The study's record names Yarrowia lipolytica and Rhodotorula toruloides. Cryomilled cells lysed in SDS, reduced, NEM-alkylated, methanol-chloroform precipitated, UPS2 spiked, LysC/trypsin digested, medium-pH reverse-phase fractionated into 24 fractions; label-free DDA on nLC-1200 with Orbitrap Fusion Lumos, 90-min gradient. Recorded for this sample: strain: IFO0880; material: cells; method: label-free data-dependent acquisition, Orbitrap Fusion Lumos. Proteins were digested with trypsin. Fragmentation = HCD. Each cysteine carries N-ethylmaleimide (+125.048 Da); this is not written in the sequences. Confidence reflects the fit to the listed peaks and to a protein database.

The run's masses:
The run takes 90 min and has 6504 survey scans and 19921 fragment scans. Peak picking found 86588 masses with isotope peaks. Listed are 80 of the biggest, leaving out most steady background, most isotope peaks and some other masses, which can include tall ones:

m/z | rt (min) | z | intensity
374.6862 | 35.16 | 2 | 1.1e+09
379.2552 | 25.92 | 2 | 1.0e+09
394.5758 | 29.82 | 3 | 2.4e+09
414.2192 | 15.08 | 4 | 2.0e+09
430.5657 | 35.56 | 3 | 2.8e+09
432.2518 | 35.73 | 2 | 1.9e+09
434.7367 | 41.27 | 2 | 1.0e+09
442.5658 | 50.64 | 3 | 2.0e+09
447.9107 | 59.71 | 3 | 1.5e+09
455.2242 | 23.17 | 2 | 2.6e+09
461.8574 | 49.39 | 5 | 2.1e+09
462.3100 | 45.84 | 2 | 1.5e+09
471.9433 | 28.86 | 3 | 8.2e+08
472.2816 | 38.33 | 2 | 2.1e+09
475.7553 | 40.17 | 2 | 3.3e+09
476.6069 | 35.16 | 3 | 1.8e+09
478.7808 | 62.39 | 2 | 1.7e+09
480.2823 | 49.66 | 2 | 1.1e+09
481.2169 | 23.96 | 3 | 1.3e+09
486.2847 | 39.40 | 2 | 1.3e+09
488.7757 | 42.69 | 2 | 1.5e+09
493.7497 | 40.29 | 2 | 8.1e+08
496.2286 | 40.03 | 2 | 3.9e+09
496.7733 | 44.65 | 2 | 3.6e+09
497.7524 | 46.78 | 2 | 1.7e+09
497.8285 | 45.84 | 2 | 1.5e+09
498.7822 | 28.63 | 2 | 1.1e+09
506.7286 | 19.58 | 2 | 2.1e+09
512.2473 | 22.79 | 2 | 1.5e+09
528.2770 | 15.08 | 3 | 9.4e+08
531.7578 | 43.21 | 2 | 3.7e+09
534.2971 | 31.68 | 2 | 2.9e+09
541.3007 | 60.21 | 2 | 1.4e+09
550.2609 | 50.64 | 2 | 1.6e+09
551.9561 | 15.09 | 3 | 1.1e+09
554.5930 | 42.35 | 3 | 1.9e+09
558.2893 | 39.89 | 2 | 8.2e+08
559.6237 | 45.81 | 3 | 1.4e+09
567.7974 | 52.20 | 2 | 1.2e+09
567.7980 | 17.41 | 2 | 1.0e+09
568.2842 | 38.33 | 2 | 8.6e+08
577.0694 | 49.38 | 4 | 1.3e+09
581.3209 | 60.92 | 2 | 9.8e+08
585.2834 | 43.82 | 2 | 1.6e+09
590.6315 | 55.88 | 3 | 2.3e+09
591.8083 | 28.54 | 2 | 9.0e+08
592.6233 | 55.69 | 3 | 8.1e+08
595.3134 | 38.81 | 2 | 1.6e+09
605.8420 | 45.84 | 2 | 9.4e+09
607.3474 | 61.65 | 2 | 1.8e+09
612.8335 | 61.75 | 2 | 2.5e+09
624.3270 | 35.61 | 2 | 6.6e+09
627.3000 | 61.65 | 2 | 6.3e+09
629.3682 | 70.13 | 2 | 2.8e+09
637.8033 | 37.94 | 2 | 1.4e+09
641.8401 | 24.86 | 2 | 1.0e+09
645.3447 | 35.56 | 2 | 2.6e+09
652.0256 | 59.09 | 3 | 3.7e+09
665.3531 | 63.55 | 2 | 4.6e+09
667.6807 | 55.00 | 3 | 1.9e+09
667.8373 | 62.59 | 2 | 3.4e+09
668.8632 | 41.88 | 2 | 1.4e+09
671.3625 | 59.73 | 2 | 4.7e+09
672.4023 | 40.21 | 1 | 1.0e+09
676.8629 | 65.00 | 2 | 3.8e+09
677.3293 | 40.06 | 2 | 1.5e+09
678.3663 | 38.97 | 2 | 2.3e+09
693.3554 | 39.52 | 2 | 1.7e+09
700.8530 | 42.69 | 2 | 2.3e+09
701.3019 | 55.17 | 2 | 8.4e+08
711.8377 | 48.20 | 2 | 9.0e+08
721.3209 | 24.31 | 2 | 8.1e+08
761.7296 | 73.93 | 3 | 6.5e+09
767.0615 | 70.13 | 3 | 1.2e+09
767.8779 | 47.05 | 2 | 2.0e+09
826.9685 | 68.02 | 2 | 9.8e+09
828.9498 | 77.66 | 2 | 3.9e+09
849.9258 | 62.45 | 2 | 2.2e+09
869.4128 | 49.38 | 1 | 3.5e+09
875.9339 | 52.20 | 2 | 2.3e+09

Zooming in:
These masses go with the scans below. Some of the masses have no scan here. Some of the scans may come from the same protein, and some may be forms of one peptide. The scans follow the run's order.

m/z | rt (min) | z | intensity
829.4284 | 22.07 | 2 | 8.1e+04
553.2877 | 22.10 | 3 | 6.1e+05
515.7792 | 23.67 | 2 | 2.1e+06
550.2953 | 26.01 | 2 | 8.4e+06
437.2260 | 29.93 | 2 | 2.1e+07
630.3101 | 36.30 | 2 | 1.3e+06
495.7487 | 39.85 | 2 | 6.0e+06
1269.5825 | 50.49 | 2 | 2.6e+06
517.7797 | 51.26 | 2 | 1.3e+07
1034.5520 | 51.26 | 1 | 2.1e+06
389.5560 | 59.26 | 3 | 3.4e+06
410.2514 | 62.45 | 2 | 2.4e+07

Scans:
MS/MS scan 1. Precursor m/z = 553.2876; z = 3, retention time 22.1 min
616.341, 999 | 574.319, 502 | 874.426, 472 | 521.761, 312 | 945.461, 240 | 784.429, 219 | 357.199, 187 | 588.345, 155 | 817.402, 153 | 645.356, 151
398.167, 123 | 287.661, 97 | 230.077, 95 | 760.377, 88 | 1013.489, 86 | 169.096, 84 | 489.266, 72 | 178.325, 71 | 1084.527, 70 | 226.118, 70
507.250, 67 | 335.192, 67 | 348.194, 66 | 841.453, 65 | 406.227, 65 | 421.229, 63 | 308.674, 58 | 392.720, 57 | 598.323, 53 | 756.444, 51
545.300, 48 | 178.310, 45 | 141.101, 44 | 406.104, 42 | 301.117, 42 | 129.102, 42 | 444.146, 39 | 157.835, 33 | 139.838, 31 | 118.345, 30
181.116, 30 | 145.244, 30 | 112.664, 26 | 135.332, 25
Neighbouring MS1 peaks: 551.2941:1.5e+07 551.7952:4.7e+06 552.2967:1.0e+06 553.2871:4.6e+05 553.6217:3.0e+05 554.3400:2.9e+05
Marked peaks: 335.192: y3, 406.227: y4, 574.319: y6, 287.661: y6++, 645.356: y7, 760.377: y8, 817.402: y9, 874.426: y10, 945.461: y11, 521.761: y12++, 545.300: b5, 616.341: b6, 308.674: b6++, 357.199: b7++, 784.429: b8, 392.720: b8++, 841.453: b9, 421.229: b9++, 1013.489: b11, 507.250: b11++, 1084.527: b12, 129.102: y1-H2O, 598.323: b6-H2O, 348.194: b7-H2O++, 588.345: a6, 141.101: int AP-CO, 169.096: int AP, 226.118: int PAG, 230.077: int GGD, 398.167: int PAGGD
Proposed sequence: TRLSSAPAGGDAPAATSK [99%]
Protein: ubiquitinyl hydrolase 1 (FGENESH: predicted gene_1.589, A0A0K3C7C3)

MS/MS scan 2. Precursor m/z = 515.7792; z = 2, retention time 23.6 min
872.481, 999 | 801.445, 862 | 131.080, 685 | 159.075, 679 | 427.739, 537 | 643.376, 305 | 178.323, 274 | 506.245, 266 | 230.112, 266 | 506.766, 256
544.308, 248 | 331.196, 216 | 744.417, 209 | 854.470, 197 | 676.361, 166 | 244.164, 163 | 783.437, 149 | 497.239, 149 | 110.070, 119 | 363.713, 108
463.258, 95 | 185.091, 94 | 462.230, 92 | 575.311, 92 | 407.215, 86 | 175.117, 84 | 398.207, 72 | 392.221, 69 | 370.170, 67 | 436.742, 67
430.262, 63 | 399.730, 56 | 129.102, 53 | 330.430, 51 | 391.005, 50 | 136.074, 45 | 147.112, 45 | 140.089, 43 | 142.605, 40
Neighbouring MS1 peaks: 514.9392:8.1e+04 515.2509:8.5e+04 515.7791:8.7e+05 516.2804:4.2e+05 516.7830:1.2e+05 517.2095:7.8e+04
Marked peaks: 147.112: y1, 244.164: y2, 331.196: y3, 430.262: y4, 544.308: y5, 643.376: y6, 744.417: y7, 801.445: y8, 872.481: y9, 436.742: y9++, 159.075: b2, 230.112: b3, 129.102: y1-H2O, 363.713: y7-H2O++, 783.437: y8-H2O, 392.221: y8-H2O++, 854.470: y9-H2O, 427.739: y9-H2O++, 463.258: y10-H2O++, 370.170: b5-H2O, 131.080: a2, 506.766: precursor-H2O++, 185.091: int SP
Proposed sequence: SAAGTVNVSPK [99%]
Protein: Pyridoxamine 5'-phosphate oxidase putative domain-containing protein (AAT19DRAFT_11086, A0A2S9ZX68)

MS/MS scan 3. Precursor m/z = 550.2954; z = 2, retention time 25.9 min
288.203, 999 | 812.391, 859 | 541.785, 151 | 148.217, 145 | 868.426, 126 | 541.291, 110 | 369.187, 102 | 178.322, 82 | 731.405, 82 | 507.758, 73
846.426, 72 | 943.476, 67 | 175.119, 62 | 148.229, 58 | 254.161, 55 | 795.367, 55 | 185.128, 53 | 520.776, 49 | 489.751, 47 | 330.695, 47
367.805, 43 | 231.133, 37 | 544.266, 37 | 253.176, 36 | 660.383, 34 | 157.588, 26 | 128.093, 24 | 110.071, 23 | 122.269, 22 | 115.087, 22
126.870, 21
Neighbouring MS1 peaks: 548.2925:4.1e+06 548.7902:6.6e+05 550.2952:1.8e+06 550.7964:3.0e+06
Marked peaks: 175.119: y1, 288.203: y2, 731.405: y7, 846.426: y8, 943.476: y9, 254.161: b2, 369.187: b3, 812.391: b8, 795.367: b8-NH3, 541.291: precursor-H2O++, 541.785: precursor-NH3++
Proposed sequence: RPDAAVSDLR [98%]
Protein: BY PROTMAP: gi|472585892|gb|EMS23434.1| Heat shock factor (HSF)-type transcription factor [Rhodosporidium toruloides NP11] gi|647395709|emb|CDR37350.1| RHTO0S02e13784g1_1 [Rhodosporidium toruloides] (FGENESH: predicted gene_5.91, A0A0K3CDQ5)

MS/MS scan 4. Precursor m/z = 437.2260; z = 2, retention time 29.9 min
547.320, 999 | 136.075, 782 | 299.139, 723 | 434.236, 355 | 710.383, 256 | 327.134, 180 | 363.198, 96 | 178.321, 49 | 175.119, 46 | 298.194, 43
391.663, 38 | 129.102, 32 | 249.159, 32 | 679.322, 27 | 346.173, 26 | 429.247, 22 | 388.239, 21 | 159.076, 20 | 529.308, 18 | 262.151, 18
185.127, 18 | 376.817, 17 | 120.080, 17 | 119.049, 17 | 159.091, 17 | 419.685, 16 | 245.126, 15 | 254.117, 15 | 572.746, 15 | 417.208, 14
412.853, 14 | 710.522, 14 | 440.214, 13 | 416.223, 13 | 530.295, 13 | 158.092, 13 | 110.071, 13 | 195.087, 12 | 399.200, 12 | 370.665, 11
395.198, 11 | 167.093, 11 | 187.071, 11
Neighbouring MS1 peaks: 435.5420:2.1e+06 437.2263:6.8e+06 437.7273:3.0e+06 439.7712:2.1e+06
Marked peaks: 175.119: y1, 262.151: y2, 363.198: y3, 434.236: y4, 547.320: y5, 710.383: y6, 327.134: b2, 440.214: b3, 158.092: y1-NH3, 245.126: y2-NH3, 346.173: y3-NH3, 416.223: y4-H2O, 417.208: y4-NH3, 529.308: y5-H2O, 530.295: y5-NH3, 299.139: a2, 185.127: int LA, 136.075: Y immonium
Proposed sequence: YYLATSR [99%]
Protein: BY PROTMAP: gi|472586765|gb|EMS24284.1| ABC metal ion transporter, putative [Rhodosporidium toruloides NP11] gi|647398178|emb|CDR41822.1| RHTO0S06e06766g1_1 [Rhodosporidium toruloides] (FGENESH: predicted gene_3.451, A0A0K3C8S5)

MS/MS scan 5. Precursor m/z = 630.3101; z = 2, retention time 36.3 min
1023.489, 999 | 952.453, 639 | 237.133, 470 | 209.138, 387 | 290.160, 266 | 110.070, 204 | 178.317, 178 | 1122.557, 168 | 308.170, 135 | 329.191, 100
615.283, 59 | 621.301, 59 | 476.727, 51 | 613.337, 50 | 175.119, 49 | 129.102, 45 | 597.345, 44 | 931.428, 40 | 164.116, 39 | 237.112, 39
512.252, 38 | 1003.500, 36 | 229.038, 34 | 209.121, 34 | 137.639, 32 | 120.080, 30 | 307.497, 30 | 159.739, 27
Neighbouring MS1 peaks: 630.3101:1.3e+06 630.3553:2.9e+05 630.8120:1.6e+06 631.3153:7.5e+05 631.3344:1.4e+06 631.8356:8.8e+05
Marked peaks: 175.119: y1, 329.191: y3, 952.453: y8, 476.727: y8++, 1023.489: y9, 512.252: y9++, 1122.557: y10, 237.133: b2, 308.170: b3, 931.428: b8, 290.160: b3-H2O, 209.138: a2, 621.301: precursor-H2O++, 110.070: H immonium, 120.080: F immonium
Proposed sequence: HVAPYFSEPGR [99%]
Protein: BY PROTMAP: gi|472585892|gb|EMS23434.1| Heat shock factor (HSF)-type transcription factor [Rhodosporidium toruloides NP11] gi|647395709|emb|CDR37350.1| RHTO0S02e13784g1_1 [Rhodosporidium toruloides] (FGENESH: predicted gene_5.91, A0A0K3CDQ5)

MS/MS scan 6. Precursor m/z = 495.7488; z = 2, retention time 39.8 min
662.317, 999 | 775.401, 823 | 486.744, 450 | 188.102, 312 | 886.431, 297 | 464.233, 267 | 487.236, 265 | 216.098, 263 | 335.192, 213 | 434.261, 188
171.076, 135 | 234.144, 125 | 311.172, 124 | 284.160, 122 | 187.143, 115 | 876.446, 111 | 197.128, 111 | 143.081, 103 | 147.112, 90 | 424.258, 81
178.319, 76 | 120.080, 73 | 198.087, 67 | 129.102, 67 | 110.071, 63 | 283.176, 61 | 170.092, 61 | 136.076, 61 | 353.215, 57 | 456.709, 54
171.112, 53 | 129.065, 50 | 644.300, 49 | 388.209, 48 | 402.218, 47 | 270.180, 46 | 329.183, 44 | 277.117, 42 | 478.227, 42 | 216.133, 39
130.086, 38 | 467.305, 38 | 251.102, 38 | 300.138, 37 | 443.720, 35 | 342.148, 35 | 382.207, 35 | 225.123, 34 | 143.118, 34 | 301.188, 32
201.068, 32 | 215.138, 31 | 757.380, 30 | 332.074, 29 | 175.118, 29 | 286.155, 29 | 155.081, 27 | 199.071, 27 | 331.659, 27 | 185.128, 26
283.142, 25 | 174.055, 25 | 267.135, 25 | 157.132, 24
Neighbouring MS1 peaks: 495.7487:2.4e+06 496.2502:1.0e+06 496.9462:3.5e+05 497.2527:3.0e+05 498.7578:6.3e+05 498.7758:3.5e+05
Marked peaks: 147.112: y1, 234.144: y2, 335.192: y3, 434.261: y4, 662.317: y5, 331.659: y5++, 775.401: y6, 388.209: y6++, 876.446: y7, 216.098: b2, 329.183: b3, 129.102: y1-H2O, 130.086: y1-NH3, 216.133: y2-H2O, 644.300: y5-H2O, 198.087: b2-H2O, 199.071: b2-NH3, 311.172: b3-H2O, 188.102: a2, 301.188: a3, 486.744: precursor-H2O++, 487.236: precursor-NH3++, 187.143: int TI-CO, 197.128: int TI-H2O, 215.138: int TI, 342.148: int IC
Proposed sequence: NTICVTSK [99%]
Protein: BY PROTMAP: gi|342319153|gb|EGU11103.1| VHS domain-containing protein [Rhodotorula glutinis ATCC 204091] (FGENESH: predicted gene_10.309, A0A0K3CQX8)

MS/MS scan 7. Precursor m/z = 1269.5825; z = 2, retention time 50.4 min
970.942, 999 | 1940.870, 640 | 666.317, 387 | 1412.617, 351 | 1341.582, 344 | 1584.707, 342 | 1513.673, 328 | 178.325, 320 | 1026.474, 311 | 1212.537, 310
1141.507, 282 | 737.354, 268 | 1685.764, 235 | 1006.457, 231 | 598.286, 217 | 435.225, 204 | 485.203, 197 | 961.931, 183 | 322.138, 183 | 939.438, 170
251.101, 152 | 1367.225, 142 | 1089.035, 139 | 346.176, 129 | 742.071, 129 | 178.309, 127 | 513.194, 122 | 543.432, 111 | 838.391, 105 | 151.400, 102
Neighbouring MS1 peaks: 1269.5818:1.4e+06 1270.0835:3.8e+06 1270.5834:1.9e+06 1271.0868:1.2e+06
Marked peaks: 666.317: y6, 737.354: y7, 838.391: y8, 939.438: y9, 1026.474: y10, 1141.507: y11, 1212.537: y12, 1341.582: y13, 1412.617: y14, 1513.673: y15, 1584.707: y16, 1685.764: y17, 1940.870: y20, 970.942: y20++, 1006.457: y21++, 598.286: b5, 961.931: y20-H2O++, 346.176: b3-H2O, 251.101: int YS, 322.138: int SYA, 485.203: int YSYA
Proposed sequence: LYSYAPASTATAEADSTTAGPSSYR [99%]
Protein: Probable cytosolic iron-sulfur protein assembly protein 1 (FGENESH: predicted gene_3.421, A0A0K3C8P4)

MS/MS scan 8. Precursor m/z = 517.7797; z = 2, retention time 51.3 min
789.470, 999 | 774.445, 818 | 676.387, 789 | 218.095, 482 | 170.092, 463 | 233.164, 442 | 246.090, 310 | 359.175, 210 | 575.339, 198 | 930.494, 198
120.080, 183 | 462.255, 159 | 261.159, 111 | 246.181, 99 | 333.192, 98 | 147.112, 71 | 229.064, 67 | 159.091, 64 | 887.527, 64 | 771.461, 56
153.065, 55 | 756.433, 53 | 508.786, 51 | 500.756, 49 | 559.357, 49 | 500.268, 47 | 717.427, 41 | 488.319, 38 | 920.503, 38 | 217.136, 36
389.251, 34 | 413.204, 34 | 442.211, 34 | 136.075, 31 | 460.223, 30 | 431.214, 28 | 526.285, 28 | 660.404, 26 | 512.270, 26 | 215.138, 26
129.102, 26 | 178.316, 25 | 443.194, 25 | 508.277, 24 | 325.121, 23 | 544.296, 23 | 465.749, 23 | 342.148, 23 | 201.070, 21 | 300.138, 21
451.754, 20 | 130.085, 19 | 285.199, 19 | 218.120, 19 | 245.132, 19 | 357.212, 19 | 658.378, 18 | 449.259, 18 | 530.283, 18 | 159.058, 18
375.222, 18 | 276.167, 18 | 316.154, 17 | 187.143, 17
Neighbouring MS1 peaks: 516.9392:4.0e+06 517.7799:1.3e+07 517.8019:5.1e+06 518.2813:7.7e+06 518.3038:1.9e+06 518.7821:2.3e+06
Marked peaks: 147.112: y1, 246.181: y2, 375.222: y3, 462.255: y4, 575.339: y5, 676.387: y6, 789.470: y7, 920.503: y8, 246.090: b2, 359.175: b3, 460.223: b4, 129.102: y1-H2O, 130.085: y1-NH3, 357.212: y3-H2O, 658.378: y6-H2O, 771.461: y7-H2O, 451.754: y8-H2O++, 229.064: b2-NH3, 342.148: b3-NH3, 442.211: b4-H2O, 443.194: b4-NH3, 218.095: a2, 187.143: int LT-CO, 215.138: int LT, 217.136: int ML-CO, 245.132: int ML, 431.214: int TISE
Proposed sequence: NMLTISEVK [99%]
Protein: RHTO0S04e06128g1_1 (RHTO0S_04e06128g, A0A061APT5)
Likely also present: FLGGTAVITR/2 at m/z 517.80, with 261.159: b2, 276.167: y2, 389.251: y3, 488.319: y4, 559.357: y5, 660.404: y6, 717.427: y7, 774.445: y8, 887.527: y9

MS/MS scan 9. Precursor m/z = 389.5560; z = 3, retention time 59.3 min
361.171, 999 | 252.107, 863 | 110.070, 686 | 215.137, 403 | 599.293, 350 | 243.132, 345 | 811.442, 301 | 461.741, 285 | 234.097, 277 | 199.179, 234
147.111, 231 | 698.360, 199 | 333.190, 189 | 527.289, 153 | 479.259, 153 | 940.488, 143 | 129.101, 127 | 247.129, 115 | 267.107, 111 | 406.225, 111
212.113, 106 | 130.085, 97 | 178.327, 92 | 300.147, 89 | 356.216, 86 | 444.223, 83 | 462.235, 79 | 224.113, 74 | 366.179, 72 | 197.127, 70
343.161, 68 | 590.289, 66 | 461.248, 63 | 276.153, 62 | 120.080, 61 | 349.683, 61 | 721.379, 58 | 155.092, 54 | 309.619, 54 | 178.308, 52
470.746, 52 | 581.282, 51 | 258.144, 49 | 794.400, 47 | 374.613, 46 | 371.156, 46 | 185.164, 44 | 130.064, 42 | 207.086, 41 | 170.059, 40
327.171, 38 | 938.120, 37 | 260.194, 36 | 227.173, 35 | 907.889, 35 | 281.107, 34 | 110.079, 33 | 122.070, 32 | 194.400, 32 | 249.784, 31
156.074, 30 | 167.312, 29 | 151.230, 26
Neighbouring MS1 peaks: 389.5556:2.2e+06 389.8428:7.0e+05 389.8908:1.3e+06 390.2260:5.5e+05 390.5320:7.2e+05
Marked peaks: 147.111: y1, 333.190: y2, 462.235: y3, 599.293: y4, 300.147: y4++, 698.360: y5, 349.683: y5++, 811.442: y6, 406.225: y6++, 940.488: y7, 470.746: y7++, 527.289: y8++, 227.173: b2, 356.216: b3, 129.101: y1-H2O, 130.085: y1-NH3, 444.223: y3-H2O, 581.282: y4-H2O, 461.741: y7-H2O++, 199.179: a2, 215.137: int LE-CO, 243.132: int LE, 267.107: int HE, 366.179: int VHE, 479.259: int ELVH, 110.070: H immonium
Proposed sequence: ILELVHEWK [99%]
Protein: BY PROTMAP: gi|342319153|gb|EGU11103.1| VHS domain-containing protein [Rhodotorula glutinis ATCC 204091] (FGENESH: predicted gene_10.309, A0A0K3CQX8)

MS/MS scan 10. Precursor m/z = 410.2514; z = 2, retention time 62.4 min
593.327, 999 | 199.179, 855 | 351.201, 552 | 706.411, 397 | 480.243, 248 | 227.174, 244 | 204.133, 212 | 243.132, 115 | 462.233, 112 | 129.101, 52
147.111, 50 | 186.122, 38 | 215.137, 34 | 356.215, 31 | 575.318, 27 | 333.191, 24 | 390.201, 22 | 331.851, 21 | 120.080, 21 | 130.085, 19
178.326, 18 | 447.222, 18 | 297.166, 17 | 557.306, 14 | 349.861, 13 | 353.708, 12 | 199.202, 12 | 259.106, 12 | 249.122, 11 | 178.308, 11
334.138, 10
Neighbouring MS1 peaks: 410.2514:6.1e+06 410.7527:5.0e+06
Marked peaks: 147.111: y1, 204.133: y2, 351.201: y3, 480.243: y4, 593.327: y5, 297.166: y5++, 706.411: y6, 353.708: y6++, 227.174: b2, 129.101: y1-H2O, 130.085: y1-NH3, 186.122: y2-H2O, 333.191: y3-H2O, 462.233: y4-H2O, 575.318: y5-H2O, 199.179: a2, 215.137: int IE-CO, 243.132: int IE, 334.138: int EFG, 356.215: int LIE, 390.201: int IEF, 447.222: int IEFG, 120.080: F immonium
Proposed sequence: LLIEFGK [98%]
Protein: BY PROTMAP: gi|472586765|gb|EMS24284.1| ABC metal ion transporter, putative [Rhodosporidium toruloides NP11] gi|647398178|emb|CDR41822.1| RHTO0S06e06766g1_1 [Rhodosporidium toruloides] (FGENESH: predicted gene_3.451, A0A0K3C8S5)

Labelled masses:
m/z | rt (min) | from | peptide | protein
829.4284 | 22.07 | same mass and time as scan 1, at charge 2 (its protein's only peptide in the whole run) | TRLSSAPAGGDAPAATSK | ubiquitinyl hydrolase 1 (A0A0K3C7C3) (rests on one peptide)
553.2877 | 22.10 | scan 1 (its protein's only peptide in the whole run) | TRLSSAPAGGDAPAATSK | ubiquitinyl hydrolase 1 (A0A0K3C7C3) (rests on one peptide)
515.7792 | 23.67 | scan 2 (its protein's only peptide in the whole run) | SAAGTVNVSPK | Pyridoxamine 5'-phosphate oxidase putative domain-containing protein (A0A2S9ZX68) (rests on one peptide)
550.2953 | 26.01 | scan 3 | RPDAAVSDLR | BY PROTMAP: gi|472585892|gb|EMS23434.1| Heat shock factor (HSF)-type transcription factor [Rhodosporidium toruloides NP11] gi|647395709|emb|CDR37350.1| RHTO0S02e13784g1_1 [Rhodosporidium toruloides] (A0A0K3CDQ5)
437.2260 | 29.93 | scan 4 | YYLATSR | BY PROTMAP: gi|472586765|gb|EMS24284.1| ABC metal ion transporter, putative [Rhodosporidium toruloides NP11] gi|647398178|emb|CDR41822.1| RHTO0S06e06766g1_1 [Rhodosporidium toruloides] (A0A0K3C8S5)
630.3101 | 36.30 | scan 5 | HVAPYFSEPGR | BY PROTMAP: gi|472585892|gb|EMS23434.1| Heat shock factor (HSF)-type transcription factor [Rhodosporidium toruloides NP11] gi|647395709|emb|CDR37350.1| RHTO0S02e13784g1_1 [Rhodosporidium toruloides] (A0A0K3CDQ5)
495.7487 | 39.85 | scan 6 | NTICVTSK | BY PROTMAP: gi|342319153|gb|EGU11103.1| VHS domain-containing protein [Rhodotorula glutinis ATCC 204091] (A0A0K3CQX8)
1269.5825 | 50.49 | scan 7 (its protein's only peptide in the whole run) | LYSYAPASTATAEADSTTAGPSSYR | Probable cytosolic iron-sulfur protein assembly protein 1 (A0A0K3C8P4) (rests on one peptide)
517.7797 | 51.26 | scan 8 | NMLTISEVK | RHTO0S04e06128g1_1 (A0A061APT5)
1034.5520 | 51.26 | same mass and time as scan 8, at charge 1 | NMLTISEVK | RHTO0S04e06128g1_1 (A0A061APT5)
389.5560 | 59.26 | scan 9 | ILELVHEWK | BY PROTMAP: gi|342319153|gb|EGU11103.1| VHS domain-containing protein [Rhodotorula glutinis ATCC 204091] (A0A0K3CQX8)
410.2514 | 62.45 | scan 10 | LLIEFGK | BY PROTMAP: gi|472586765|gb|EMS24284.1| ABC metal ion transporter, putative [Rhodosporidium toruloides NP11] gi|647398178|emb|CDR41822.1| RHTO0S06e06766g1_1 [Rhodosporidium toruloides] (A0A0K3C8S5)

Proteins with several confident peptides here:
- Scans 3 and 5: 2 peptides of BY PROTMAP: gi|472585892|gb|EMS23434.1| Heat shock factor (HSF)-type transcription factor [Rhodosporidium toruloides NP11] gi|647395709|emb|CDR37350.1| RHTO0S02e13784g1_1 [Rhodosporidium toruloides] (FGENESH: predicted gene_5.91, A0A0K3CDQ5). These scans cover residues 1171-1181 and 1286-1295 of its 1345 residues.
- Scans 4 and 10: 2 peptides of BY PROTMAP: gi|472586765|gb|EMS24284.1| ABC metal ion transporter, putative [Rhodosporidium toruloides NP11] gi|647398178|emb|CDR41822.1| RHTO0S06e06766g1_1 [Rhodosporidium toruloides] (FGENESH: predicted gene_3.451, A0A0K3C8S5). These scans cover residues 913-919 and 1181-1187 of its 1611 residues.
- Scans 6 and 9: 2 peptides of BY PROTMAP: gi|342319153|gb|EGU11103.1| VHS domain-containing protein [Rhodotorula glutinis ATCC 204091] (FGENESH: predicted gene_10.309, A0A0K3CQX8). These scans cover residues 135-151 of its 539 residues.